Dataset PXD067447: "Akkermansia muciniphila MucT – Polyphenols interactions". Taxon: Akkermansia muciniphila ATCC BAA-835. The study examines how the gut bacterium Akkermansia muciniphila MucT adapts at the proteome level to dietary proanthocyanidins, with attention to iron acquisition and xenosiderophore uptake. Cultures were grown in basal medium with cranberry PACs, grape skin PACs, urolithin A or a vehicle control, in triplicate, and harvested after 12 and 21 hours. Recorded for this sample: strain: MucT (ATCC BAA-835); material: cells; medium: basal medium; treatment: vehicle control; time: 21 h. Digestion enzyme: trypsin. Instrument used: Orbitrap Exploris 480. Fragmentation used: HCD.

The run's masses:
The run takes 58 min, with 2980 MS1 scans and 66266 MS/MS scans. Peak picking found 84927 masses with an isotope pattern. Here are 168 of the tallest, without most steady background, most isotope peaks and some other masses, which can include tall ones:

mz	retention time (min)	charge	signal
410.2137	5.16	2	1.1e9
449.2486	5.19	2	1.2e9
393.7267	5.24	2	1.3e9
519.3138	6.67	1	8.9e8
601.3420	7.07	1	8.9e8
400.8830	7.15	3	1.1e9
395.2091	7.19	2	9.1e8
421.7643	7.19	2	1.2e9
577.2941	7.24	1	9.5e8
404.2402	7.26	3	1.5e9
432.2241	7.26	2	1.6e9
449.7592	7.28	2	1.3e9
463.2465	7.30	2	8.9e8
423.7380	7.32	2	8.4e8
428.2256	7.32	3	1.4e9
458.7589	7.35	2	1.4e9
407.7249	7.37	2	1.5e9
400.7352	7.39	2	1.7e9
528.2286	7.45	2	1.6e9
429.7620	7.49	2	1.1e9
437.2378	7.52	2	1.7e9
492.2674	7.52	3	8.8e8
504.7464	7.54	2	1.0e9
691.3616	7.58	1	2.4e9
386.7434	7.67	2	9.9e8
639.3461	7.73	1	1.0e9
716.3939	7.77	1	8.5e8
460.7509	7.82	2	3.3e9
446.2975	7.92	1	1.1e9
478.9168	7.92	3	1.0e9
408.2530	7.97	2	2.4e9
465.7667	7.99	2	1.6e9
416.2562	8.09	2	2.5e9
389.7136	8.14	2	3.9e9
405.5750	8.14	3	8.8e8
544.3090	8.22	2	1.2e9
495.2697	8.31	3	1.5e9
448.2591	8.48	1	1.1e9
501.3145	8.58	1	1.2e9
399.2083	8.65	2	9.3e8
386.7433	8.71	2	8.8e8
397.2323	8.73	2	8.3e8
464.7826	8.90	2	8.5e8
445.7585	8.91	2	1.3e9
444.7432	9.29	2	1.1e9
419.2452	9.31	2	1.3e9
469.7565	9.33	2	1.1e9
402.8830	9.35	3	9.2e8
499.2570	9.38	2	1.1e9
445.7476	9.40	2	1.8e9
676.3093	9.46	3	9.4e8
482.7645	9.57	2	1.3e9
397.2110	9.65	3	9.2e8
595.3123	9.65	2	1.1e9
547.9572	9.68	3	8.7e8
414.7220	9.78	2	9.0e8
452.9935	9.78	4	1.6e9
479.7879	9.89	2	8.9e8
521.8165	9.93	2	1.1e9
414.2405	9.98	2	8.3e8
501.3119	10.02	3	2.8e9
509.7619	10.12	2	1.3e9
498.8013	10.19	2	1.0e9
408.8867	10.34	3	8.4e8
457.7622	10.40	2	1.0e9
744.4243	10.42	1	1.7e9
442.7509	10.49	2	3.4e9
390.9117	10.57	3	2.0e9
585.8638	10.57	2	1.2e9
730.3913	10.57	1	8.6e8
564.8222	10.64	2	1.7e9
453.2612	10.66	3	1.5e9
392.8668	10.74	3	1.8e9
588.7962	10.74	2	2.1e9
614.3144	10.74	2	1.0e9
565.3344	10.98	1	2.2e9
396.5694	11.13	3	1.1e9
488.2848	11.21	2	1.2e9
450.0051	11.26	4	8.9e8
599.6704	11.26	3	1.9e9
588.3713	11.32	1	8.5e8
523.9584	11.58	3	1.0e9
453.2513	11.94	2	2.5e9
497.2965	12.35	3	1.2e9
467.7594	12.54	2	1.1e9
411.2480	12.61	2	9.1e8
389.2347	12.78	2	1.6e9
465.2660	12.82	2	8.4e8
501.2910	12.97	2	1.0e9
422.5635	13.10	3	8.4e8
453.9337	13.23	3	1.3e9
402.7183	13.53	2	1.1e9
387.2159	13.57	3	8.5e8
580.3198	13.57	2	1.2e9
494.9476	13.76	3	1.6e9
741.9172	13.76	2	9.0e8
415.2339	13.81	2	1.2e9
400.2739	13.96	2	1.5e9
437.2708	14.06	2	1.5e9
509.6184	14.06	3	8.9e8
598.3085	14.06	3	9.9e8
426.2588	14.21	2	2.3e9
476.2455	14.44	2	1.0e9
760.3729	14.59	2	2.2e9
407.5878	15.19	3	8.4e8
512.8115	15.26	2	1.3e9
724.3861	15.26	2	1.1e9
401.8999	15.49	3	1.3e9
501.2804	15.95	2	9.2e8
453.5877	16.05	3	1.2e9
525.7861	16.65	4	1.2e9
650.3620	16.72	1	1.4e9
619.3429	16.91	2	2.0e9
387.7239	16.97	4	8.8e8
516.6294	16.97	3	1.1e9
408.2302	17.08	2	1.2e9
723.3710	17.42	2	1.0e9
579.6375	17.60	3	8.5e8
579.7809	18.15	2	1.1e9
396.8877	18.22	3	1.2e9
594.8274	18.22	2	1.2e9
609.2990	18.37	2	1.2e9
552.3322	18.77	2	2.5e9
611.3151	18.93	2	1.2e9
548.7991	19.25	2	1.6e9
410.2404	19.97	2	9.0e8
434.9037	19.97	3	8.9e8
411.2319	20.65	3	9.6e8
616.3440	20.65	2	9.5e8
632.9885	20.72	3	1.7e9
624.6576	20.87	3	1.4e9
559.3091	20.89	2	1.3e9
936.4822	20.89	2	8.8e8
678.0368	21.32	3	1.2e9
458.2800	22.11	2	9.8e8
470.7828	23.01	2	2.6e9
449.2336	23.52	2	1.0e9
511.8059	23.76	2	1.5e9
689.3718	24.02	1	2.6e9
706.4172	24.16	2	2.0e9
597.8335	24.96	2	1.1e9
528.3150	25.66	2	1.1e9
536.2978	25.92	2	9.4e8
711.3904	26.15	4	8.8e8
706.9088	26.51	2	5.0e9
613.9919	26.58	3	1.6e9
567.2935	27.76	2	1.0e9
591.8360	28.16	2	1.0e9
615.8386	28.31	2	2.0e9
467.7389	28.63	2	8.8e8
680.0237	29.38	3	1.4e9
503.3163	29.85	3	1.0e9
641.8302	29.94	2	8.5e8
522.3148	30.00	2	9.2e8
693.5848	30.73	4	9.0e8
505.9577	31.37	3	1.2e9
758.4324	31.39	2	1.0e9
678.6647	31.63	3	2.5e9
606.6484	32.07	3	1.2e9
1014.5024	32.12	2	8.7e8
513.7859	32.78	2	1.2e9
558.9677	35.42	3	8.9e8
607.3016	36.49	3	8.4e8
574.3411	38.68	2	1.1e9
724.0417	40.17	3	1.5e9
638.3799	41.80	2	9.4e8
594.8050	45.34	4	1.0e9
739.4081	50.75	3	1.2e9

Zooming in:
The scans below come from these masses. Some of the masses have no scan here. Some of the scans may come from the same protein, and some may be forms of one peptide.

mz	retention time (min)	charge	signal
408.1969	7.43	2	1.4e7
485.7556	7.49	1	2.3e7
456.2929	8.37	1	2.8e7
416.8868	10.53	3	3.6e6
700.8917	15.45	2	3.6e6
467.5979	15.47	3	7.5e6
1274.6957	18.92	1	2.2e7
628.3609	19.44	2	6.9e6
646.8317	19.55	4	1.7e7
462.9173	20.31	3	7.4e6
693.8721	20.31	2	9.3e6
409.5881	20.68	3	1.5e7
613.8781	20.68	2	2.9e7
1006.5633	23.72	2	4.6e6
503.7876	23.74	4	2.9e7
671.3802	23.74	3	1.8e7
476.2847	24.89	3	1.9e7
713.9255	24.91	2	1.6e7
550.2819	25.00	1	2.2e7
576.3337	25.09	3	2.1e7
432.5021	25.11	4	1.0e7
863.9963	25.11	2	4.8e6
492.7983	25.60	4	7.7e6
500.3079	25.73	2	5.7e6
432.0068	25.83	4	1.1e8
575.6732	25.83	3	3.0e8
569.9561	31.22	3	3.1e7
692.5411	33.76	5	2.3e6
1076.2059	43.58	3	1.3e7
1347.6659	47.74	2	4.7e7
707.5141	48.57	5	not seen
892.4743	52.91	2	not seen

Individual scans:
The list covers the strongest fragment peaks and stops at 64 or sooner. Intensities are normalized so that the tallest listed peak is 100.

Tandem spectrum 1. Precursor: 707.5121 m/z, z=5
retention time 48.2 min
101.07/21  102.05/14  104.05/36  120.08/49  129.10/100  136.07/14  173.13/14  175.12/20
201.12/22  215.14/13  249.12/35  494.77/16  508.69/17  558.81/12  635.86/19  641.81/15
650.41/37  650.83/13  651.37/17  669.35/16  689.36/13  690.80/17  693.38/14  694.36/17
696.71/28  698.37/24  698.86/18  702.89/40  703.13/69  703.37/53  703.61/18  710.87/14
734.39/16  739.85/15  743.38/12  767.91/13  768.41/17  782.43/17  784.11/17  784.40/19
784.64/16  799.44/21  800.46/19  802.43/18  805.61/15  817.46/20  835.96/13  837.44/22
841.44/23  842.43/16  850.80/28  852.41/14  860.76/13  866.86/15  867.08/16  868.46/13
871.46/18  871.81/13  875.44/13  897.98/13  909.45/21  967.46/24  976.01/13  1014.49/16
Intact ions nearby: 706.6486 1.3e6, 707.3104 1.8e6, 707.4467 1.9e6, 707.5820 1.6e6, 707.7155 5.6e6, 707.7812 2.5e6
Best candidate: none found

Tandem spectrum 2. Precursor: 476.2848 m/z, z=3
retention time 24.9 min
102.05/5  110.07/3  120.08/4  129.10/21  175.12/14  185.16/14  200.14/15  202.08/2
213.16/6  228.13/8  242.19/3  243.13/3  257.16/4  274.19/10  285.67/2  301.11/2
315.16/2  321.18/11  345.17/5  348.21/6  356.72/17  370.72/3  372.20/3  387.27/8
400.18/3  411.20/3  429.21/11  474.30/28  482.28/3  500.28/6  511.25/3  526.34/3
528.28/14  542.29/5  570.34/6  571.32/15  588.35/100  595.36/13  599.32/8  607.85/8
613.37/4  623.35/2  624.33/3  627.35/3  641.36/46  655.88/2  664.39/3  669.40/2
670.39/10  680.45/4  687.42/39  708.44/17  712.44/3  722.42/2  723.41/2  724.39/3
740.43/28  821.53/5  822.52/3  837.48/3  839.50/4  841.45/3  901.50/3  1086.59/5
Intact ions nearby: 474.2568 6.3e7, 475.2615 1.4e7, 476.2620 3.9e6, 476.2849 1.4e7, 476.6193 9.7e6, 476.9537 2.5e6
Best candidate: VLKGQDVVNSIVR
Assignment confidence: 0.99
Next best: none found
Peak labels:
102.05/5(?)  110.07/3(?)  120.08/4(?)  129.10/21(?)  175.12/14(y1)  185.16/14(a2)  200.14/15(?)  202.08/2(int(NS))
213.16/6(b2)  228.13/8(?)  242.19/3(int(LK))  243.13/3(?)  257.16/4(y2-NH3)  274.19/10(y2)  285.67/2(y5-H2O 2+)  301.11/2(int(GQD))
315.16/2(int(NSI))  321.18/11(b6 2+)  345.17/5(?)  348.21/6(?)  356.72/17(?)  370.72/3(b7 2+)  372.20/3(?)  387.27/8(y3)
400.18/3(int(GQDV))  411.20/3(?)  429.21/11(int(KGQD))  474.30/28(y4)  482.28/3(?)  500.28/6(?)  511.25/3(?)  526.34/3(b5)
528.28/14(?)  542.29/5(?)  570.34/6(y5-H2O)  571.32/15(y5-NH3)  588.35/100(y5)  595.36/13(?)  599.32/8(?)  607.85/8(y11 2+)
613.37/4(a6)  623.35/2(b6-H2O)  624.33/3(b6-NH3)  627.35/3(?)  641.36/46(b6)  655.88/2(y12-NH3 2+)  664.39/3(y12 2+)  669.40/2(y6-H2O)
670.39/10(y6-NH3)  680.45/4(?)  687.42/39(y6)  708.44/17(?)  712.44/3(a7)  722.42/2(b7-H2O)  723.41/2(b7-NH3)  724.39/3(?)
740.43/28(b7)  821.53/5(?)  822.52/3(?)  837.48/3(?)  839.50/4(b8)  841.45/3(?)  901.50/3(y8)  1086.59/5(y10)

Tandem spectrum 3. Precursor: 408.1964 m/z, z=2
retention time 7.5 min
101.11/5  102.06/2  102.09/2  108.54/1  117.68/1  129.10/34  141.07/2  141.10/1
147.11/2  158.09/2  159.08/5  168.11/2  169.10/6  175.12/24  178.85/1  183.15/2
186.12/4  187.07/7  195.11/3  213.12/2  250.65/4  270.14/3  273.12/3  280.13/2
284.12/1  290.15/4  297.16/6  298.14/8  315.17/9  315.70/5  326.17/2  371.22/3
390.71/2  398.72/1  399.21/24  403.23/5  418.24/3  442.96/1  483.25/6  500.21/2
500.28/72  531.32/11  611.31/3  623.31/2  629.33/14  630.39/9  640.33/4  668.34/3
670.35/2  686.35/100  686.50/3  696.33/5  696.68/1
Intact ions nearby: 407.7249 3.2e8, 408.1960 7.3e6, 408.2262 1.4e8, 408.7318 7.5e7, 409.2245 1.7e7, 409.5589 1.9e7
Best candidate: no peptide assigned
A peptide near this m/z would explain some peaks: KGEPIDR/2 at m/z 407.73, with y1 175.12, b2 186.12, y2 290.15, b3 315.17, y3 403.23, y4 500.28, y5 629.33, b6 640.33, y6 686.35

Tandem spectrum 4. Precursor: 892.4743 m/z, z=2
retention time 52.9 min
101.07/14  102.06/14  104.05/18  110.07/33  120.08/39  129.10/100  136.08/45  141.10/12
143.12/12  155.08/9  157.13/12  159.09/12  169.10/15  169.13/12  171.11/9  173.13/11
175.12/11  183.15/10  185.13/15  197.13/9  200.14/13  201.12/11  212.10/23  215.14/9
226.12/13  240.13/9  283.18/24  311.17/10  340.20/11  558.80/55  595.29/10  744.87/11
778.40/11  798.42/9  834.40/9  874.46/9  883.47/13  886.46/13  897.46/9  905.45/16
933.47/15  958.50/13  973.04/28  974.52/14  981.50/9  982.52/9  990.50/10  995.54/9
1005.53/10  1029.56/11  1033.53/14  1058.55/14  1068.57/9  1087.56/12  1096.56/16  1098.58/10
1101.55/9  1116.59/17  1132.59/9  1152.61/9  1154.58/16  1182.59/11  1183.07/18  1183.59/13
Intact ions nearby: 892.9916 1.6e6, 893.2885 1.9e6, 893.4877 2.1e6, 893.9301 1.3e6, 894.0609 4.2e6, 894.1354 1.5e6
Best candidate: unassigned

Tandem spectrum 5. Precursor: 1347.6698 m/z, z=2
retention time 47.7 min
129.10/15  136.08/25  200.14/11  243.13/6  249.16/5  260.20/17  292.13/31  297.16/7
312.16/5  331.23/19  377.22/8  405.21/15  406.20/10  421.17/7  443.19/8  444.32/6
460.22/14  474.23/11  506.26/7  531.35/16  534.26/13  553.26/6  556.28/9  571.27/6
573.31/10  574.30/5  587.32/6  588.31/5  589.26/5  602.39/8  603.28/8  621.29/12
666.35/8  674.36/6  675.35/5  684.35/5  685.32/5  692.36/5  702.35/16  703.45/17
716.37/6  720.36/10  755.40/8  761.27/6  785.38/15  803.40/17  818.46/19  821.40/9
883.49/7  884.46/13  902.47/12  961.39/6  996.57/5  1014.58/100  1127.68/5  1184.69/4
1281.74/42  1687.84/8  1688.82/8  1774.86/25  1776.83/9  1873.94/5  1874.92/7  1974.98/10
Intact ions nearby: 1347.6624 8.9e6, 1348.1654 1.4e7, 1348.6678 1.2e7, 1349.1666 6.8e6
Best candidate: unassigned

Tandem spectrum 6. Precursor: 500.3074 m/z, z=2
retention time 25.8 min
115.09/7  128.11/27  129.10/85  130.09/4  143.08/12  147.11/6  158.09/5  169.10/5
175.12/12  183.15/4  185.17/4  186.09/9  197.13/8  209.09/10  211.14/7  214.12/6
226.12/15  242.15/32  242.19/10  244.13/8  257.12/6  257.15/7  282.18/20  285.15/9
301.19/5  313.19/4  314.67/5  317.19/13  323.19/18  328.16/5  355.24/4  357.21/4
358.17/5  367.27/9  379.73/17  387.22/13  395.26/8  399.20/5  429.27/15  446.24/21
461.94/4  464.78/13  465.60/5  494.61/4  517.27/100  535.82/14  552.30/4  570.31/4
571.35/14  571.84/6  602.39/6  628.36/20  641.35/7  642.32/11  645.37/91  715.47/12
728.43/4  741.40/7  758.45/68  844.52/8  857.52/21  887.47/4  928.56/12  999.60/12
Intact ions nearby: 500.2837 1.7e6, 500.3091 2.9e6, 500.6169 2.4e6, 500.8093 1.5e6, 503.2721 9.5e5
Best candidate: AAVLKAEAAR
Assignment confidence: 0.90
Next best: none found
Peak labels:
115.09/7(a2)  128.11/27(?)  129.10/85(?)  130.09/4(?)  143.08/12(b2)  147.11/6(?)  158.09/5(y1-NH3)  169.10/5(?)
175.12/12(y1)  183.15/4(?)  185.17/4(?)  186.09/9(?)  197.13/8(?)  209.09/10(?)  211.14/7(?)  214.12/6(?)
226.12/15(?)  242.15/32(b3)  242.19/10(int(LK))  244.13/8(?)  257.12/6(?)  257.15/7(?)  282.18/20(?)  285.15/9(?)
301.19/5(?)  313.19/4(?)  314.67/5(y6-NH3 2+)  317.19/13(y3)  323.19/18(y6 2+)  328.16/5(?)  355.24/4(b4)  357.21/4(?)
358.17/5(?)  367.27/9(?)  379.73/17(y7 2+)  387.22/13(?)  395.26/8(?)  399.20/5(?)  429.27/15(y8 2+)  446.24/21(y4)
461.94/4(?)  464.78/13(y9 2+)  465.60/5(?)  494.61/4(?)  517.27/100(y5)  535.82/14(?)  552.30/4(?)  570.31/4(?)
571.35/14(?)  571.84/6(?)  602.39/6(?)  628.36/20(?)  641.35/7(?)  642.32/11(?)  645.37/91(y6)  715.47/12(?)
728.43/4(?)  741.40/7(?)  758.45/68(y7)  844.52/8(?)  857.52/21(y8)  887.47/4(?)  928.56/12(y9)  999.60/12(prec)

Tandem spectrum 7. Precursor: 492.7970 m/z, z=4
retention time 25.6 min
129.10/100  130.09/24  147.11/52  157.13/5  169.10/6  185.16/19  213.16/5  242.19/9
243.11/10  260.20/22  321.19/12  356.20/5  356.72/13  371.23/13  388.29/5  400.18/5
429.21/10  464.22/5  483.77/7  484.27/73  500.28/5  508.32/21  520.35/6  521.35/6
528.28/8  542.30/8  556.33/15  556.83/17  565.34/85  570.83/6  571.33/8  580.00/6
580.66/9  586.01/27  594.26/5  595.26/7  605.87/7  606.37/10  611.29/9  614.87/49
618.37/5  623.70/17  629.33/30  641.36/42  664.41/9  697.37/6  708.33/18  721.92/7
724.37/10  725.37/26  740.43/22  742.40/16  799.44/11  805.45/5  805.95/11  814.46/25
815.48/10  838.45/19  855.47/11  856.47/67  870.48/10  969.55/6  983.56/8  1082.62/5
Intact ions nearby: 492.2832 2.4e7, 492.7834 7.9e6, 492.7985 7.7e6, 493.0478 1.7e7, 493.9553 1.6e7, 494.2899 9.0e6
Compared with scan 2, this peptide measures about 541.33 Da heavier. Shared peaks include that scan's b2, b6, b6 2+ and b7.
Best candidate: VLKGQDVVNSIVRGDKIK
Assignment confidence: 0.99
Next best: none found
Peak labels:
129.10/100(y1-H2O)  130.09/24(y1-NH3)  147.11/52(y1)  157.13/5(?)  169.10/6(?)  185.16/19(a2)  213.16/5(b2)  242.19/9(y2-H2O)
243.11/10(?)  260.20/22(y2)  321.19/12(b6 2+)  356.20/5(?)  356.72/13(?)  371.23/13(?)  388.29/5(y3)  400.18/5(?)
429.21/10(int(KGQD))  464.22/5(?)  483.77/7(?)  484.27/73(?)  500.28/5(?)  508.32/21(y9 2+)  520.35/6(?)  521.35/6(?)
528.28/8(?)  542.30/8(?)  556.33/15(y10-H2O 2+)  556.83/17(y10-NH3 2+)  565.34/85(y10 2+)  570.83/6(?)  571.33/8(?)  580.00/6(?)
580.66/9(?)  586.01/27(y16 3+)  594.26/5(?)  595.26/7(?)  605.87/7(y11-H2O 2+)  606.37/10(y11-NH3 2+)  611.29/9(?)  614.87/49(y11 2+)
618.37/5(?)  623.70/17(y17 3+)  629.33/30(?)  641.36/42(b6)  664.41/9(y12 2+)  697.37/6(?)  708.33/18(?)  721.92/7(y13 2+)
724.37/10(?)  725.37/26(?)  740.43/22(b7)  742.40/16(?)  799.44/11(?)  805.45/5(y15-H2O 2+)  805.95/11(y15-NH3 2+)  814.46/25(y15 2+)
815.48/10(?)  838.45/19(?)  855.47/11(?)  856.47/67(?)  870.48/10(?)  969.55/6(?)  983.56/8(?)  1082.62/5(?)
Probably co-isolated: KGYDFILK/2 at m/z 492.28, with b4 464.22, y4 520.35, b5 611.29, b6 724.37

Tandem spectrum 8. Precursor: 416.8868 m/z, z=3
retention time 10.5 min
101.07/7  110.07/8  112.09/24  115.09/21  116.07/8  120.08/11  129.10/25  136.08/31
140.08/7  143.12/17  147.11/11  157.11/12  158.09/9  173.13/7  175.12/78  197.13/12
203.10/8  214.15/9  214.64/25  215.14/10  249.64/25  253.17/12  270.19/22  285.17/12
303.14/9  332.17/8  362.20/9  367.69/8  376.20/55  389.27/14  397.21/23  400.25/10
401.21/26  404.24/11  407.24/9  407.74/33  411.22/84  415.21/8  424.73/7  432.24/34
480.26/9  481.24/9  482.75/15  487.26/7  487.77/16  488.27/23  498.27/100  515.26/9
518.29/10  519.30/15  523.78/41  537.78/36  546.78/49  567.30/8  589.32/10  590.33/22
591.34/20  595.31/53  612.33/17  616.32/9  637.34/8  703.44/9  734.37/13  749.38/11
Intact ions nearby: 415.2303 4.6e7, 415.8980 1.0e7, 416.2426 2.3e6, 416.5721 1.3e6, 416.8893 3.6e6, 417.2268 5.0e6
Best candidate: AVESLTDEKTR
Assignment confidence: 0.35
Next best: none found
Peak labels:
101.07/7(?)  110.07/8(?)  112.09/24(immonium R-NH3)  115.09/21(?)  116.07/8(?)  120.08/11(?)  129.10/25(?)  136.08/31(?)
140.08/7(?)  143.12/17(a2)  147.11/11(?)  157.11/12(y1-H2O)  158.09/9(y1-NH3)  173.13/7(?)  175.12/78(y1)  197.13/12(?)
203.10/8(?)  214.15/9(?)  214.64/25(?)  215.14/10(?)  249.64/25(?)  253.17/12(?)  270.19/22(?)  285.17/12(?)
303.14/9(?)  332.17/8(?)  362.20/9(?)  367.69/8(?)  376.20/55(?)  389.27/14(?)  397.21/23(?)  400.25/10(?)
401.21/26(?)  404.24/11(?)  407.24/9(?)  407.74/33(?)  411.22/84(prec-NH3 3+)  415.21/8(?)  424.73/7(?)  432.24/34(?)
480.26/9(?)  481.24/9(?)  482.75/15(?)  487.26/7(?)  487.77/16(?)  488.27/23(?)  498.27/100(?)  515.26/9(?)
518.29/10(?)  519.30/15(?)  523.78/41(?)  537.78/36(b10 2+)  546.78/49(?)  567.30/8(?)  589.32/10(?)  590.33/22(?)
591.34/20(?)  595.31/53(?)  612.33/17(?)  616.32/9(?)  637.34/8(?)  703.44/9(?)  734.37/13(?)  749.38/11(y6)

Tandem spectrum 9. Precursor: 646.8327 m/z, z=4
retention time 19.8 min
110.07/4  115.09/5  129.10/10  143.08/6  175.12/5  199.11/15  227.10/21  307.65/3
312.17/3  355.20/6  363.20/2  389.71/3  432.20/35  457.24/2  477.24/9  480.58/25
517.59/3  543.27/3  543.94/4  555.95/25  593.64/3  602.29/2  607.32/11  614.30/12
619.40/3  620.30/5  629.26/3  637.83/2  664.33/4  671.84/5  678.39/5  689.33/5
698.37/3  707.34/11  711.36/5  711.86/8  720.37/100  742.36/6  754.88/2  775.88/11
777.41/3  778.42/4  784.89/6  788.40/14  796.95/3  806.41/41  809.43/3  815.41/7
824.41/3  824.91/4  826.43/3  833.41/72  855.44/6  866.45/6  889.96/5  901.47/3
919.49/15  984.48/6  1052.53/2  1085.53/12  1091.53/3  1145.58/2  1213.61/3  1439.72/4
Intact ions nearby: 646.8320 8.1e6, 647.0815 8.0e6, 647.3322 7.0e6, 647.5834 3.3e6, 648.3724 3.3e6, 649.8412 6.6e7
Best candidate: ASTPLDLPAAGYEIHHGVTRHEGR
Assignment confidence: 0.60
Next best: none found
Peak labels:
110.07/4(immonium H)  115.09/5(?)  129.10/10(?)  143.08/6(?)  175.12/5(y1)  199.11/15(?)  227.10/21(?)  307.65/3(?)
312.17/3(?)  355.20/6(?)  363.20/2(?)  389.71/3(?)  432.20/35(?)  457.24/2(?)  477.24/9(?)  480.58/25(?)
517.59/3(?)  543.27/3(?)  543.94/4(?)  555.95/25(?)  593.64/3(?)  602.29/2(?)  607.32/11(?)  614.30/12(?)
619.40/3(?)  620.30/5(?)  629.26/3(?)  637.83/2(?)  664.33/4(?)  671.84/5(?)  678.39/5(?)  689.33/5(?)
698.37/3(b7)  707.34/11(?)  711.36/5(?)  711.86/8(?)  720.37/100(?)  742.36/6(?)  754.88/2(?)  775.88/11(?)
777.41/3(b8-H2O)  778.42/4(?)  784.89/6(?)  788.40/14(?)  796.95/3(?)  806.41/41(?)  809.43/3(y22 3+)  815.41/7(y14-H2O 2+)
824.41/3(y14 2+)  824.91/4(y14 2+ iso1)  826.43/3(?)  833.41/72(?)  855.44/6(?)  866.45/6(b9)  889.96/5(?)  901.47/3(?)
919.49/15(b10-H2O)  984.48/6(?)  1052.53/2(?)  1085.53/12(?)  1091.53/3(?)  1145.58/2(?)  1213.61/3(y22 2+)  1439.72/4(?)

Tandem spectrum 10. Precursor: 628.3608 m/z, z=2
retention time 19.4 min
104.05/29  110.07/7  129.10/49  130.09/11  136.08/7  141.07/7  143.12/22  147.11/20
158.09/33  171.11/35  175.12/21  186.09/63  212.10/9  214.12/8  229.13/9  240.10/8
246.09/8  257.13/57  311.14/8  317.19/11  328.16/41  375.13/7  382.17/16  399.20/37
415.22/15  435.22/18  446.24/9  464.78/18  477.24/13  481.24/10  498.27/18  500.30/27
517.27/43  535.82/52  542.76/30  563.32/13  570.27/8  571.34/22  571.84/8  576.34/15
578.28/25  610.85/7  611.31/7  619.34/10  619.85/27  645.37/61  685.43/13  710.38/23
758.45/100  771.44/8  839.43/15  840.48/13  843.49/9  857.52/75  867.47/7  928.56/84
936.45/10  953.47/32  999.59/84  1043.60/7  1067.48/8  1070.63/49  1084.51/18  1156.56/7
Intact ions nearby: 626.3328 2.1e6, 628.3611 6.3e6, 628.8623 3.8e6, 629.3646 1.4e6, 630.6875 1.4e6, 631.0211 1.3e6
Compared with scan 6, the neutral mass is about 256.11 Da heavier. Shared peaks include scan 6's y3, y4, y5, y6, y7, y8, y9 and y9 2+. Shifted by that mass: scan 6's b2 to 399.20 (b5 here), b3 to 498.27 (b6 here).
Best candidate: NAAAAVLKAEAAR
Assignment confidence: 0.99
Next best: none found
Peak labels:
104.05/29(?)  110.07/7(?)  129.10/49(?)  130.09/11(?)  136.08/7(?)  141.07/7(?)  143.12/22(int(AV-CO))  147.11/20(?)
158.09/33(a2)  171.11/35(int(AV))  175.12/21(y1)  186.09/63(b2)  212.10/9(?)  214.12/8(int(AAA))  229.13/9(a3)  240.10/8(b3-NH3)
246.09/8(?)  257.13/57(b3)  311.14/8(b4-NH3)  317.19/11(y3)  328.16/41(b4)  375.13/7(?)  382.17/16(?)  399.20/37(b5)
415.22/15(?)  435.22/18(?)  446.24/9(y4)  464.78/18(y9 2+)  477.24/13(?)  481.24/10(b6-NH3)  498.27/18(b6)  500.30/27(y10 2+)
517.27/43(y5)  535.82/52(y11 2+)  542.76/30(?)  563.32/13(?)  570.27/8(?)  571.34/22(y12 2+)  571.84/8(?)  576.34/15(?)
578.28/25(?)  610.85/7(?)  611.31/7(?)  619.34/10(?)  619.85/27(prec-NH3 2+)  645.37/61(y6)  685.43/13(?)  710.38/23(?)
758.45/100(y7)  771.44/8(?)  839.43/15(?)  840.48/13(?)  843.49/9(?)  857.52/75(y8)  867.47/7(?)  928.56/84(y9)
936.45/10(?)  953.47/32(?)  999.59/84(y10)  1043.60/7(?)  1067.48/8(?)  1070.63/49(y11)  1084.51/18(?)  1156.56/7(?)

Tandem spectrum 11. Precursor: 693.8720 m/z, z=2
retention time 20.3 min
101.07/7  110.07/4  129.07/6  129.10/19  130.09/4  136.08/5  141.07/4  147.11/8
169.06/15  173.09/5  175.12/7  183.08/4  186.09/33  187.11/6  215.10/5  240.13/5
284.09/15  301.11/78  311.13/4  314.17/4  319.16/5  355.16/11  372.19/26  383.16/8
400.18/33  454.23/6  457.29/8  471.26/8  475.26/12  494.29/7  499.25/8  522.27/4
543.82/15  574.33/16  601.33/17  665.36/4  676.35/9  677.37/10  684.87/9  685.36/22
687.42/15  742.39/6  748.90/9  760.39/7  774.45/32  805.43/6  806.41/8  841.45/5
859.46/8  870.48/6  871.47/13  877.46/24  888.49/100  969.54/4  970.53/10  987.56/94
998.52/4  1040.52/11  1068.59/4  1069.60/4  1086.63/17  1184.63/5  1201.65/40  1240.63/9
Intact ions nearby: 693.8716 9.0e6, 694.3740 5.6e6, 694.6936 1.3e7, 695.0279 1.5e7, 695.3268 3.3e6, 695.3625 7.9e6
Best candidate: GQDVVNSIVRGDK
Assignment confidence: 0.99
Next best: none found
Peak labels:
101.07/7(immonium Q)  110.07/4(?)  129.07/6(?)  129.10/19(y1-H2O)  130.09/4(y1-NH3)  136.08/5(?)  141.07/4(?)  147.11/8(y1)
169.06/15(b2-NH3)  173.09/5(?)  175.12/7(?)  183.08/4(?)  186.09/33(b2)  187.11/6(int(DV-CO))  215.10/5(int(DV))  240.13/5(?)
284.09/15(b3-NH3)  301.11/78(b3)  311.13/4(?)  314.17/4(int(DVV))  319.16/5(y3)  355.16/11(?)  372.19/26(a4)  383.16/8(b4-NH3)
400.18/33(b4)  454.23/6(?)  457.29/8(?)  471.26/8(a5)  475.26/12(y4)  494.29/7(y9 2+)  499.25/8(b5)  522.27/4(?)
543.82/15(y10 2+)  574.33/16(y5)  601.33/17(y11 2+)  665.36/4(y12 2+)  676.35/9(?)  677.37/10(?)  684.87/9(prec-H2O 2+)  685.36/22(prec-NH3 2+)
687.42/15(y6)  742.39/6(?)  748.90/9(?)  760.39/7(?)  774.45/32(y7)  805.43/6(?)  806.41/8(?)  841.45/5(?)
859.46/8(?)  870.48/6(y8-H2O)  871.47/13(y8-NH3)  877.46/24(?)  888.49/100(y8)  969.54/4(y9-H2O)  970.53/10(y9-NH3)  987.56/94(y9)
998.52/4(?)  1040.52/11(?)  1068.59/4(b10)  1069.60/4(y10-NH3)  1086.63/17(y10)  1184.63/5(y11-NH3)  1201.65/40(y11)  1240.63/9(b12)

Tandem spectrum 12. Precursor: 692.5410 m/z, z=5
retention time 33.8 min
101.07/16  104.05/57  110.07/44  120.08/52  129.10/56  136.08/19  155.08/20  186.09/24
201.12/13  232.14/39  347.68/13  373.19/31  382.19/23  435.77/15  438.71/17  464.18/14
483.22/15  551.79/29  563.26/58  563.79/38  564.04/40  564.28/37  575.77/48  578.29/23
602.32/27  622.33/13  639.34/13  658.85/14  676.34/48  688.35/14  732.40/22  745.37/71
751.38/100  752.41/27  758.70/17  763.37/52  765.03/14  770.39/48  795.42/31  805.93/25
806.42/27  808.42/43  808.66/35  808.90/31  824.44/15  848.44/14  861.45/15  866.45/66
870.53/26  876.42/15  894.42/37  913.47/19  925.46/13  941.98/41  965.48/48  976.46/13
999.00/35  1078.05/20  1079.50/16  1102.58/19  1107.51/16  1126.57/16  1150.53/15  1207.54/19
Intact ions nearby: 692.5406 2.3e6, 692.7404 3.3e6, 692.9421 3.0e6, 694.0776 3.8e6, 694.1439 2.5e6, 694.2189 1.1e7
Best candidate: HDGPGVLSMANAGPGTNGSQFFITHVATPHLDGR
Assignment confidence: 0.99
Next best: none found
Peak labels:
101.07/16(immonium Q)  104.05/57(immonium M)  110.07/44(immonium H)  120.08/52(immonium F)  129.10/56(?)  136.08/19(?)  155.08/20(int(GP))  186.09/24(int(AN))
201.12/13(int(LS))  232.14/39(y2)  347.68/13(y6 2+)  373.19/31(b8-H2O 2+)  382.19/23(b8 2+)  435.77/15(?)  438.71/17(b9-H2O 2+)  464.18/14(b5)
483.22/15(b10 2+)  551.79/29(y10 2+)  563.26/58(b6)  563.79/38(?)  564.04/40(?)  564.28/37(?)  575.77/48(b12 2+)  578.29/23(?)
602.32/27(y11 2+)  622.33/13(?)  639.34/13(?)  658.85/14(y12 2+)  676.34/48(b7)  688.35/14(?)  732.40/22(y13 2+)  745.37/71(b8-H2O)
751.38/100(y21 3+)  752.41/27(?)  758.70/17(?)  763.37/52(b8)  765.03/14(?)  770.39/48(y22 3+)  795.42/31(y7)  805.93/25(y14 2+)
806.42/27(y14 2+ iso1)  808.42/43(?)  808.66/35(?)  808.90/31(?)  824.44/15(?)  848.44/14(y8-H2O)  861.45/15(y15-NH3 2+)  866.45/66(y8)
870.53/26(?)  876.42/15(b9-H2O)  894.42/37(b9)  913.47/19(y16 2+)  925.46/13(?)  941.98/41(y17 2+)  965.48/48(?)  976.46/13(?)
999.00/35(y18 2+)  1078.05/20(y20 2+)  1079.50/16(b11)  1102.58/19(y10)  1107.51/16(?)  1126.57/16(y21 2+)  1150.53/15(b12)  1207.54/19(b13)

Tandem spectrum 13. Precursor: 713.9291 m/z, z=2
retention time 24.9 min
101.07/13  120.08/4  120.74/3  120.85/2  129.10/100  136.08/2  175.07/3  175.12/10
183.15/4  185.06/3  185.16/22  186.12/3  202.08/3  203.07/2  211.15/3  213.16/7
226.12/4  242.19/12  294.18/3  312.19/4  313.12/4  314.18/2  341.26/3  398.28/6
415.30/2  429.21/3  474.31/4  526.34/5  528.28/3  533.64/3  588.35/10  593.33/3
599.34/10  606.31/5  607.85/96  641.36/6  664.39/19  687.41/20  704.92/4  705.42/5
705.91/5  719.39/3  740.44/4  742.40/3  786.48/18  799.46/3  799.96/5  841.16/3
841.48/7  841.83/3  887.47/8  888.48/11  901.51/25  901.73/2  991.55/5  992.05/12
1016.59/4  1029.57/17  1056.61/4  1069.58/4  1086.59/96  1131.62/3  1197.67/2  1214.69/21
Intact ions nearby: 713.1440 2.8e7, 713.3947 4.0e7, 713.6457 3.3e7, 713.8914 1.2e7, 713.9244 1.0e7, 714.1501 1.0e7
Same neutral mass as scan 2, at another charge and at about the same time. Shared peaks include scan 2's y1, y4, y5, y6, y8, y10, y11 2+ and y12 2+.
Best candidate: VLKGQDVVNSIVR
Assignment confidence: 0.90
Next best: none found
Peak labels:
101.07/13(immonium Q)  120.08/4(?)  120.74/3(?)  120.85/2(?)  129.10/100(?)  136.08/2(?)  175.07/3(?)  175.12/10(y1)
183.15/4(?)  185.06/3(?)  185.16/22(a2)  186.12/3(int(KG))  202.08/3(int(NS))  203.07/2(?)  211.15/3(?)  213.16/7(b2)
226.12/4(?)  242.19/12(int(LK))  294.18/3(?)  312.19/4(?)  313.12/4(?)  314.18/2(int(KGQ))  341.26/3(b3)  398.28/6(b4)
415.30/2(?)  429.21/3(int(KGQD))  474.31/4(y4)  526.34/5(b5)  528.28/3(?)  533.64/3(?)  588.35/10(y5)  593.33/3(?)
599.34/10(y11-NH3 2+)  606.31/5(?)  607.85/96(y11 2+)  641.36/6(b6)  664.39/19(y12 2+)  687.41/20(y6)  704.92/4(prec-H2O 2+)  705.42/5(prec-NH3 2+)
705.91/5(?)  719.39/3(?)  740.44/4(b7)  742.40/3(?)  786.48/18(y7)  799.46/3(?)  799.96/5(?)  841.16/3(?)
841.48/7(?)  841.83/3(?)  887.47/8(?)  888.48/11(?)  901.51/25(y8)  901.73/2(?)  991.55/5(?)  992.05/12(?)
1016.59/4(?)  1029.57/17(y9)  1056.61/4(?)  1069.58/4(?)  1086.59/96(y10)  1131.62/3(?)  1197.67/2(y11-NH3)  1214.69/21(y11)

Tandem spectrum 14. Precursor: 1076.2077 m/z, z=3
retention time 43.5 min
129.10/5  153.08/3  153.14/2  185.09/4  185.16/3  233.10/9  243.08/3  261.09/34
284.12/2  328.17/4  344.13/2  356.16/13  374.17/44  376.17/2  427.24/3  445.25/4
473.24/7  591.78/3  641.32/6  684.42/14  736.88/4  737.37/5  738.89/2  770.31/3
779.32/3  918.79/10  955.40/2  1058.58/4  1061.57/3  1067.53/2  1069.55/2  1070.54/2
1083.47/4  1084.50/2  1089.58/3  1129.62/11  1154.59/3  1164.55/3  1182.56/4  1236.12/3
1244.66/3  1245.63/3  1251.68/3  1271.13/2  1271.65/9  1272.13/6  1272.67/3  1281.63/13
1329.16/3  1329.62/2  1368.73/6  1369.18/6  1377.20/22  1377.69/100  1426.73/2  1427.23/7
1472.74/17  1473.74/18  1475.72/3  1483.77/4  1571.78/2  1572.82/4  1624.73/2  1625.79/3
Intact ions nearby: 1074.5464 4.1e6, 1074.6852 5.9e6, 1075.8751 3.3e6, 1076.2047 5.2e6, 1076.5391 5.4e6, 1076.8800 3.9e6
Best candidate: no peptide assigned

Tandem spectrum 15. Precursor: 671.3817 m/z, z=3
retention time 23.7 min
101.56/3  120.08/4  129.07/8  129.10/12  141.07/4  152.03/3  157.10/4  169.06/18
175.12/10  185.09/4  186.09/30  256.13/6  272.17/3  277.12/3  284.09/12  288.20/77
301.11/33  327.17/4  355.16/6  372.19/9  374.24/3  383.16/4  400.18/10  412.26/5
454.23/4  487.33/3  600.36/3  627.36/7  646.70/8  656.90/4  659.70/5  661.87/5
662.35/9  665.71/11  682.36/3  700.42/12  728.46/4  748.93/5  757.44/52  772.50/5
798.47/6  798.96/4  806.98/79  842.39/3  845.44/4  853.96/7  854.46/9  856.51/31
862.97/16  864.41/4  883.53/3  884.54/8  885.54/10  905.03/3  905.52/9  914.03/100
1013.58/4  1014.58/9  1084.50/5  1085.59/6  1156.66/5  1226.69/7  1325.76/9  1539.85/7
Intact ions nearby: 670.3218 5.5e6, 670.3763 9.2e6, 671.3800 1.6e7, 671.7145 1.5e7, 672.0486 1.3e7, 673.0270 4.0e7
Against scan 11, this peptide measures about 625.39 Da heavier. Shared peaks include scan 11's b2, b3 and b4. Shifted by that mass, divided by the ion's charge: scan 11's y1 to 772.50 (y6 here), y9 2+ to 806.98 (y14 2+ here), y10 2+ to 856.51 (y15 2+ here), y11 2+ to 914.03 (y16 2+ here).
Best candidate: GQDVVNSIVRGDKIKDIR
Assignment confidence: 0.99
Next best: none found
Peak labels:
101.56/3(?)  120.08/4(?)  129.07/8(?)  129.10/12(?)  141.07/4(?)  152.03/3(?)  157.10/4(?)  169.06/18(b2-NH3)
175.12/10(y1)  185.09/4(?)  186.09/30(b2)  256.13/6(?)  272.17/3(?)  277.12/3(?)  284.09/12(b3-NH3)  288.20/77(y2)
301.11/33(b3)  327.17/4(?)  355.16/6(?)  372.19/9(a4)  374.24/3(?)  383.16/4(b4-NH3)  400.18/10(b4)  412.26/5(?)
454.23/4(?)  487.33/3(?)  600.36/3(y10 2+)  627.36/7(?)  646.70/8(?)  656.90/4(y11 2+)  659.70/5(?)  661.87/5(?)
662.35/9(?)  665.71/11(prec-NH3 3+)  682.36/3(?)  700.42/12(y12 2+)  728.46/4(?)  748.93/5(y13-NH3 2+)  757.44/52(y13 2+)  772.50/5(y6)
798.47/6(y14-NH3 2+)  798.96/4(?)  806.98/79(y14 2+)  842.39/3(?)  845.44/4(?)  853.96/7(b16-H2O 2+)  854.46/9(b16-NH3 2+)  856.51/31(y15 2+)
862.97/16(b16 2+)  864.41/4(?)  883.53/3(?)  884.54/8(?)  885.54/10(?)  905.03/3(y16-H2O 2+)  905.52/9(y16-NH3 2+)  914.03/100(y16 2+)
1013.58/4(?)  1014.58/9(?)  1084.50/5(?)  1085.59/6(?)  1156.66/5(?)  1226.69/7(?)  1325.76/9(?)  1539.85/7(?)

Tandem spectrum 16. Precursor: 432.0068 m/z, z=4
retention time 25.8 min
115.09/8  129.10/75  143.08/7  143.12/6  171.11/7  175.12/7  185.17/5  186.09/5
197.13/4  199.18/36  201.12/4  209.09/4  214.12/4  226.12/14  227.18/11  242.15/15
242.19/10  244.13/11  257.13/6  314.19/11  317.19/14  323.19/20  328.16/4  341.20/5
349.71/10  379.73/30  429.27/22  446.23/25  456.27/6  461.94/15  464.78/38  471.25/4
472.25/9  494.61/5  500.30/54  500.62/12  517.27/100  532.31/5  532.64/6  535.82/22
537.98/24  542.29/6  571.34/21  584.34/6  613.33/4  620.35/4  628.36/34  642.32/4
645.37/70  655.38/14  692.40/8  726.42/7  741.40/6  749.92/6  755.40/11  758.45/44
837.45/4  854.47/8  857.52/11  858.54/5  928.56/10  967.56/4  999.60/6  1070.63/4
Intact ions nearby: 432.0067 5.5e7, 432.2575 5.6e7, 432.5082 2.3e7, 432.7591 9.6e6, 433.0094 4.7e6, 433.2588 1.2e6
Compared with scan 10, the neutral mass is about 469.29 Da heavier. Recurring here: scan 10's y8, y9, y9 2+, y10, y10 2+, y11, y11 2+ and y12 2+. Shifted by that mass: scan 10's b2 to 655.38 (b6 here), b3 to 726.42 (b7 here), b6 to 967.56 (b10 here).
Best candidate: ILDKNAAAAVLKAEAAR
Assignment confidence: 0.99
Next best: none found
Peak labels:
115.09/8(int(AA-CO))  129.10/75(?)  143.08/7(int(AA))  143.12/6(int(AV-CO))  171.11/7(int(AV))  175.12/7(y1)  185.17/5(?)  186.09/5(int(NA))
197.13/4(?)  199.18/36(a2)  201.12/4(?)  209.09/4(?)  214.12/4(int(AAA))  226.12/14(?)  227.18/11(b2)  242.15/15(int(AAV))
242.19/10(int(LK))  244.13/11(int(DK))  257.13/6(int(NAA))  314.19/11(?)  317.19/14(y3)  323.19/20(y6 2+)  328.16/4(?)  341.20/5(?)
349.71/10(?)  379.73/30(y7 2+)  429.27/22(y8 2+)  446.23/25(y4)  456.27/6(y9-NH3 2+)  461.94/15(y14 3+)  464.78/38(y9 2+)  471.25/4(int(LDKN))
472.25/9(?)  494.61/5(?)  500.30/54(y10 2+)  500.62/12(?)  517.27/100(y5)  532.31/5(b11-NH3 2+)  532.64/6(?)  535.82/22(y11 2+)
537.98/24(y16 3+)  542.29/6(?)  571.34/21(y12 2+)  584.34/6(b5)  613.33/4(?)  620.35/4(?)  628.36/34(y13 2+)  642.32/4(?)
645.37/70(y6)  655.38/14(b6)  692.40/8(y14 2+)  726.42/7(b7)  741.40/6(y15-NH3 2+)  749.92/6(y15 2+)  755.40/11(?)  758.45/44(y7)
837.45/4(?)  854.47/8(?)  857.52/11(y8)  858.54/5(?)  928.56/10(y9)  967.56/4(b10)  999.60/6(y10)  1070.63/4(y11)

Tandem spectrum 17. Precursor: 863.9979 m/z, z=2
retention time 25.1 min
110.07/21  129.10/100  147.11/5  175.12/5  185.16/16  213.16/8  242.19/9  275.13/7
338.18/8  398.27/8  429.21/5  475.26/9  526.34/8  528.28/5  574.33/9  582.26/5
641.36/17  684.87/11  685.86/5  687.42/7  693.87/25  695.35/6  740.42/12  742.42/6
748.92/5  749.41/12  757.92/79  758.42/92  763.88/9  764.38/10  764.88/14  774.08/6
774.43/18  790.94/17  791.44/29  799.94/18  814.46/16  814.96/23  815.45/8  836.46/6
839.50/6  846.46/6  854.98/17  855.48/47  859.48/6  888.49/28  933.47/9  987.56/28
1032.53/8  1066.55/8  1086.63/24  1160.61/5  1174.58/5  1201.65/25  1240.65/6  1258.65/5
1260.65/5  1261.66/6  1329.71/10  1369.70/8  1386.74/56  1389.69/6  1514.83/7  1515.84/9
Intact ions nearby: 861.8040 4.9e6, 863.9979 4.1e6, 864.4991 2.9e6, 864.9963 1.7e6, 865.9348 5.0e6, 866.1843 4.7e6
Relative to scan 7, this peptide measures about 241.18 Da lighter. The peaks in common include scan 7's b2, b6, b7 and y1. Shifted by that mass, divided by the ion's charge: that scan's y15 2+ to 693.87 (y13 2+ here).
Best candidate: VLKGQDVVNSIVRGDK
Assignment confidence: 0.99
Next best: none found
Peak labels:
110.07/21(?)  129.10/100(y1-H2O)  147.11/5(y1)  175.12/5(?)  185.16/16(a2)  213.16/8(b2)  242.19/9(int(LK))  275.13/7(?)
338.18/8(?)  398.27/8(b4)  429.21/5(int(KGQD))  475.26/9(y4)  526.34/8(b5)  528.28/5(?)  574.33/9(y5)  582.26/5(?)
641.36/17(b6)  684.87/11(y13-H2O 2+)  685.86/5(?)  687.42/7(y6)  693.87/25(y13 2+)  695.35/6(?)  740.42/12(b7)  742.42/6(?)
748.92/5(y14-H2O 2+)  749.41/12(y14-NH3 2+)  757.92/79(y14 2+)  758.42/92(y14 2+ iso1)  763.88/9(?)  764.38/10(?)  764.88/14(?)  774.08/6(?)
774.43/18(?)  790.94/17(b15 2+)  791.44/29(b15 2+ iso1)  799.94/18(?)  814.46/16(y15 2+)  814.96/23(y15 2+ iso1)  815.45/8(?)  836.46/6(?)
839.50/6(b8)  846.46/6(?)  854.98/17(?)  855.48/47(prec-NH3 2+)  859.48/6(?)  888.49/28(y8)  933.47/9(?)  987.56/28(y9)
1032.53/8(?)  1066.55/8(?)  1086.63/24(y10)  1160.61/5(?)  1174.58/5(?)  1201.65/25(y11)  1240.65/6(?)  1258.65/5(?)
1260.65/5(?)  1261.66/6(?)  1329.71/10(y12)  1369.70/8(y13-NH3)  1386.74/56(y13)  1389.69/6(?)  1514.83/7(y14)  1515.84/9(y14 iso1)

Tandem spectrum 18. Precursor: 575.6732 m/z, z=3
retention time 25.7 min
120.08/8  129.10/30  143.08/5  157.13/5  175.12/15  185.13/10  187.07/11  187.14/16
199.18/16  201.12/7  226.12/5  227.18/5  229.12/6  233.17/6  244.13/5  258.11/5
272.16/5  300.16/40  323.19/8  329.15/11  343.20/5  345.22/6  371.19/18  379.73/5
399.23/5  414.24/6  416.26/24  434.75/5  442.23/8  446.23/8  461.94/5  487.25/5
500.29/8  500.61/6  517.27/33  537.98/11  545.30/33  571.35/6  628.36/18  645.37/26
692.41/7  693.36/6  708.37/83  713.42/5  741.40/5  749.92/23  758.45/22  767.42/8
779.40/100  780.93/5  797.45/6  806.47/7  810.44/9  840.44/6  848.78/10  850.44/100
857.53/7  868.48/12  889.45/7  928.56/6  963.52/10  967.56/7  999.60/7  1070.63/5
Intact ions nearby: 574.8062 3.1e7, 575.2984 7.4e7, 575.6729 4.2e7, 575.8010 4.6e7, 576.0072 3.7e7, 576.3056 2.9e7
The same neutral mass as scan 16, at another charge and at about the same time. The peaks in common include scan 16's y10, y11, y12 2+, y13 2+, y14 2+, y14 3+, y15 2+ and y16 3+.
Best candidate: ILDKNAAAAVLKAEAAR
Assignment confidence: 0.99
Next best: none found
Peak labels:
120.08/8(?)  129.10/30(?)  143.08/5(?)  157.13/5(?)  175.12/15(y1)  185.13/10(?)  187.07/11(?)  187.14/16(?)
199.18/16(a2)  201.12/7(?)  226.12/5(?)  227.18/5(b2)  229.12/6(?)  233.17/6(?)  244.13/5(?)  258.11/5(?)
272.16/5(?)  300.16/40(?)  323.19/8(y6 2+)  329.15/11(?)  343.20/5(?)  345.22/6(?)  371.19/18(?)  379.73/5(y7 2+)
399.23/5(b8 2+)  414.24/6(?)  416.26/24(?)  434.75/5(b9 2+)  442.23/8(?)  446.23/8(y4)  461.94/5(y14 3+)  487.25/5(?)
500.29/8(?)  500.61/6(?)  517.27/33(y5)  537.98/11(y16 3+)  545.30/33(?)  571.35/6(y12 2+)  628.36/18(y13 2+)  645.37/26(y6)
692.41/7(y14 2+)  693.36/6(?)  708.37/83(?)  713.42/5(?)  741.40/5(y15-NH3 2+)  749.92/23(y15 2+)  758.45/22(y7)  767.42/8(?)
779.40/100(?)  780.93/5(?)  797.45/6(b8)  806.47/7(y16 2+)  810.44/9(?)  840.44/6(?)  848.78/10(?)  850.44/100(?)
857.53/7(y8)  868.48/12(b9)  889.45/7(?)  928.56/6(y9)  963.52/10(?)  967.56/7(b10)  999.60/7(y10)  1070.63/5(y11)
Probably co-isolated: ADIAAYEAAVR/2 at m/z 575.30, with b2 187.07, b3 300.16, y3 345.22, b4 371.19, y4 416.26, b5 442.23, y5 545.30, y6 708.37, y7 779.40, y8 850.44, y9 963.52

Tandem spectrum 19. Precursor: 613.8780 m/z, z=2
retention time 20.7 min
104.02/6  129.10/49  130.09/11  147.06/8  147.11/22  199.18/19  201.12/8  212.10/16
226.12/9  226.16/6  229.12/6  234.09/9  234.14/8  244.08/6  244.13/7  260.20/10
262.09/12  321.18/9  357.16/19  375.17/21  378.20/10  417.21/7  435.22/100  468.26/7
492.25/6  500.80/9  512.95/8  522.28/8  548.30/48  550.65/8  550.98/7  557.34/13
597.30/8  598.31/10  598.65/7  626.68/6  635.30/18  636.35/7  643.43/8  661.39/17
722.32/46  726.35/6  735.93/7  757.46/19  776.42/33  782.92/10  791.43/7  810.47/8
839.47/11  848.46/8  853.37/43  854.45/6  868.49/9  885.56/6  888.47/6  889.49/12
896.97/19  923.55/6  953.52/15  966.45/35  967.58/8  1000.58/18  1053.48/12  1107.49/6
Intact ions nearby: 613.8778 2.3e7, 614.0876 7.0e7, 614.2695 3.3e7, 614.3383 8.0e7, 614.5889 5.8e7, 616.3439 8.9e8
Compared with scan 18, this peptide measures about 498.26 Da lighter. The peaks in common include scan 18's b9 and b10. Shifted by that mass, divided by the ion's charge: that scan's y6 to 147.11 (y1 here), y7 to 260.20 (y2 here), y15 2+ to 500.80 (y10 2+ here), y16 2+ to 557.34 (y11 2+ here).
Best candidate: ILDKNAAAAVLK
Assignment confidence: 0.99
Next best: none found
Peak labels:
104.02/6(?)  129.10/49(y1-H2O)  130.09/11(y1-NH3)  147.06/8(?)  147.11/22(y1)  199.18/19(a2)  201.12/8(?)  212.10/16(?)
226.12/9(?)  226.16/6(?)  229.12/6(?)  234.09/9(?)  234.14/8(?)  244.08/6(?)  244.13/7(?)  260.20/10(y2)
262.09/12(?)  321.18/9(?)  357.16/19(?)  375.17/21(?)  378.20/10(?)  417.21/7(?)  435.22/100(?)  468.26/7(?)
492.25/6(?)  500.80/9(y10 2+)  512.95/8(?)  522.28/8(?)  548.30/48(?)  550.65/8(?)  550.98/7(?)  557.34/13(y11 2+)
597.30/8(?)  598.31/10(?)  598.65/7(?)  626.68/6(?)  635.30/18(?)  636.35/7(?)  643.43/8(y7)  661.39/17(?)
722.32/46(?)  726.35/6(?)  735.93/7(?)  757.46/19(y8)  776.42/33(?)  782.92/10(?)  791.43/7(?)  810.47/8(?)
839.47/11(?)  848.46/8(?)  853.37/43(?)  854.45/6(?)  868.49/9(b9)  885.56/6(y9)  888.47/6(?)  889.49/12(?)
896.97/19(?)  923.55/6(?)  953.52/15(?)  966.45/35(?)  967.58/8(b10)  1000.58/18(y10)  1053.48/12(?)  1107.49/6(?)

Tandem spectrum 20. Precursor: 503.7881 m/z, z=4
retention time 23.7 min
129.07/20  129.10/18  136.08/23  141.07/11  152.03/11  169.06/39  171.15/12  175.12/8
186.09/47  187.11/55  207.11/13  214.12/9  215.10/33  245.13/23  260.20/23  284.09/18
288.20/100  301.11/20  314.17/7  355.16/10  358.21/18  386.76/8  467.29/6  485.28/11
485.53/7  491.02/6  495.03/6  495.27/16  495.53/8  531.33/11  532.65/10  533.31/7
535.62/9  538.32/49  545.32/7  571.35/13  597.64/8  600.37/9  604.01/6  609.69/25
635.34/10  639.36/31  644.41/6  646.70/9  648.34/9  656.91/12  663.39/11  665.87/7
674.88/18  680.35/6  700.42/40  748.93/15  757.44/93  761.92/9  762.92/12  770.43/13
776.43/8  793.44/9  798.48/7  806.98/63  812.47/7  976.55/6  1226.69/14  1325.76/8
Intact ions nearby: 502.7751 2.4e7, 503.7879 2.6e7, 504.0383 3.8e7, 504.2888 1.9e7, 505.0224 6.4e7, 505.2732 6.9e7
Same neutral mass as scan 15, in a different charge state and at about the same time. Recurring here: scan 15's b3, y1, y2, y10 2+, y11 2+, y12 2+, y13 2+ and y14 2+.
Best candidate: GQDVVNSIVRGDKIKDIR
Assignment confidence: 0.99
Next best: none found
Peak labels:
129.07/20(?)  129.10/18(?)  136.08/23(?)  141.07/11(?)  152.03/11(?)  169.06/39(b2-NH3)  171.15/12(?)  175.12/8(y1)
186.09/47(b2)  187.11/55(int(DV-CO))  207.11/13(?)  214.12/9(int(VN))  215.10/33(int(DV))  245.13/23(?)  260.20/23(?)  284.09/18(b3-NH3)
288.20/100(y2)  301.11/20(b3)  314.17/7(int(DVV))  355.16/10(?)  358.21/18(?)  386.76/8(y6 2+)  467.29/6(y12 3+)  485.28/11(?)
485.53/7(?)  491.02/6(?)  495.03/6(?)  495.27/16(?)  495.53/8(?)  531.33/11(y4)  532.65/10(?)  533.31/7(?)
535.62/9(?)  538.32/49(y14 3+)  545.32/7(?)  571.35/13(y15 3+)  597.64/8(?)  600.37/9(y10 2+)  604.01/6(?)  609.69/25(y16 3+)
635.34/10(?)  639.36/31(?)  644.41/6(y5)  646.70/9(?)  648.34/9(?)  656.91/12(y11 2+)  663.39/11(?)  665.87/7(?)
674.88/18(?)  680.35/6(?)  700.42/40(y12 2+)  748.93/15(y13-NH3 2+)  757.44/93(y13 2+)  761.92/9(?)  762.92/12(?)  770.43/13(?)
776.43/8(?)  793.44/9(?)  798.48/7(y14-NH3 2+)  806.98/63(y14 2+)  812.47/7(?)  976.55/6(?)  1226.69/14(?)  1325.76/8(?)

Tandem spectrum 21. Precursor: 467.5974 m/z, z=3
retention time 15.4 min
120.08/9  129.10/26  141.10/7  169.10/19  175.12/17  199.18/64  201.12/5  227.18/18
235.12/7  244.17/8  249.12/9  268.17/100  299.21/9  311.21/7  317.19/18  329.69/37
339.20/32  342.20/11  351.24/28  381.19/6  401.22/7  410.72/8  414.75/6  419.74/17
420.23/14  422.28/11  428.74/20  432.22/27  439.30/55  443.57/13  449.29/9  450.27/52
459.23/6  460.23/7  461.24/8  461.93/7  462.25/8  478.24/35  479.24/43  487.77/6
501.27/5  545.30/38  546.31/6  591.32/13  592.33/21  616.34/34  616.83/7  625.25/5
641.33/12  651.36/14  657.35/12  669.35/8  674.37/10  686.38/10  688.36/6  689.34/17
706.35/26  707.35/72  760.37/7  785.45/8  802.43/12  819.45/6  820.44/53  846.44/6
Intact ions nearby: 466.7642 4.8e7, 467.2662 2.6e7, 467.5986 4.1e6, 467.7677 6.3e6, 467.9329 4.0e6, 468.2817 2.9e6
Best candidate: VTRWNKALDAAR
Assignment confidence: 0.99
Next best: none found
Peak labels:
120.08/9(?)  129.10/26(?)  141.10/7(?)  169.10/19(?)  175.12/17(y1)  199.18/64(?)  201.12/5(b2)  227.18/18(?)
235.12/7(?)  244.17/8(?)  249.12/9(?)  268.17/100(?)  299.21/9(?)  311.21/7(?)  317.19/18(y3)  329.69/37(?)
339.20/32(?)  342.20/11(?)  351.24/28(?)  381.19/6(?)  401.22/7(?)  410.72/8(?)  414.75/6(?)  419.74/17(b7-H2O 2+)
420.23/14(b7-NH3 2+)  422.28/11(?)  428.74/20(b7 2+)  432.22/27(y4)  439.30/55(?)  443.57/13(?)  449.29/9(?)  450.27/52(?)
459.23/6(?)  460.23/7(?)  461.24/8(?)  461.93/7(prec-NH3 3+)  462.25/8(?)  478.24/35(?)  479.24/43(?)  487.77/6(?)
501.27/5(?)  545.30/38(y5)  546.31/6(?)  591.32/13(?)  592.33/21(y10-NH3 2+)  616.34/34(y6)  616.83/7(?)  625.25/5(?)
641.33/12(?)  651.36/14(y11 2+)  657.35/12(b5)  669.35/8(?)  674.37/10(?)  686.38/10(?)  688.36/6(?)  689.34/17(?)
706.35/26(?)  707.35/72(?)  760.37/7(?)  785.45/8(b6)  802.43/12(?)  819.45/6(?)  820.44/53(?)  846.44/6(?)

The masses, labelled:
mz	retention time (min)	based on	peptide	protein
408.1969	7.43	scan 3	no label	-
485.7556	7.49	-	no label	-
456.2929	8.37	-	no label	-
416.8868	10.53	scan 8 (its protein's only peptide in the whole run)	AVESLTDEKTR (only a guess)	Glycosyl transferase group 1 (B2UPJ7), if the peptide is right (rests on one peptide)
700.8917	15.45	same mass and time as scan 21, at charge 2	VTRWNKALDAAR	Peptidyl-prolyl cis-trans isomerase (B2UQP6)
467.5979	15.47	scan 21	VTRWNKALDAAR	Peptidyl-prolyl cis-trans isomerase (B2UQP6)
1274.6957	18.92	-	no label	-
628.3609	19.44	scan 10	NAAAAVLKAEAAR	Peptidyl-prolyl cis-trans isomerase (B2UQP6)
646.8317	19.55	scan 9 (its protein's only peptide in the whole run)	ASTPLDLPAAGYEIHHGVTRHEGR (uncertain)	cobQ, if the peptide is right (rests on one peptide)
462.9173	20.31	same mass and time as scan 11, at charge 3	GQDVVNSIVRGDK	Peptidyl-prolyl cis-trans isomerase (B2UQP6)
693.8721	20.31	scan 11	GQDVVNSIVRGDK	Peptidyl-prolyl cis-trans isomerase (B2UQP6)
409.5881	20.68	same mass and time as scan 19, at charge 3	ILDKNAAAAVLK	Peptidyl-prolyl cis-trans isomerase (B2UQP6)
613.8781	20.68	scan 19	ILDKNAAAAVLK	Peptidyl-prolyl cis-trans isomerase (B2UQP6)
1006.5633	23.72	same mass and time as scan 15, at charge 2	GQDVVNSIVRGDKIKDIR	Peptidyl-prolyl cis-trans isomerase (B2UQP6)
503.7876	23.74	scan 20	GQDVVNSIVRGDKIKDIR	Peptidyl-prolyl cis-trans isomerase (B2UQP6)
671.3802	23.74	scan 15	GQDVVNSIVRGDKIKDIR	Peptidyl-prolyl cis-trans isomerase (B2UQP6)
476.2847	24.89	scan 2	VLKGQDVVNSIVR	Peptidyl-prolyl cis-trans isomerase (B2UQP6)
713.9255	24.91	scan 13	VLKGQDVVNSIVR	Peptidyl-prolyl cis-trans isomerase (B2UQP6)
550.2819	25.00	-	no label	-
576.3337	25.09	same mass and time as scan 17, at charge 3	VLKGQDVVNSIVRGDK	Peptidyl-prolyl cis-trans isomerase (B2UQP6)
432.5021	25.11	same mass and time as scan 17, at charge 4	VLKGQDVVNSIVRGDK	Peptidyl-prolyl cis-trans isomerase (B2UQP6)
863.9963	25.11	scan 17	VLKGQDVVNSIVRGDK	Peptidyl-prolyl cis-trans isomerase (B2UQP6)
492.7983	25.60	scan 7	VLKGQDVVNSIVRGDKIK	Peptidyl-prolyl cis-trans isomerase (B2UQP6)
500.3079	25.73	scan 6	AAVLKAEAAR	Peptidyl-prolyl cis-trans isomerase (B2UQP6)
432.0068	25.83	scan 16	ILDKNAAAAVLKAEAAR	Peptidyl-prolyl cis-trans isomerase (B2UQP6)
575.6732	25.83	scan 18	ILDKNAAAAVLKAEAAR	Peptidyl-prolyl cis-trans isomerase (B2UQP6)
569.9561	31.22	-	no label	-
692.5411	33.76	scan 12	HDGPGVLSMANAGPGTNGSQFFITHVATPHLDGR	Peptidyl-prolyl cis-trans isomerase (B2UQP6)
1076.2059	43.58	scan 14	no label	-
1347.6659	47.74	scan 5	no label	-
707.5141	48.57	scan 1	no label	-
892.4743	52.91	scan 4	no label	-

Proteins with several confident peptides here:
- Scans 2, 6, 7, 10, 11, 12, 13, 15, 16, 17, 18, 19, 20 and 21: 11 peptides of Peptidyl-prolyl cis-trans isomerase (Amuc_0949, B2UQP6). These scans cover residues 108-141 and 148-197 of its 197 residues.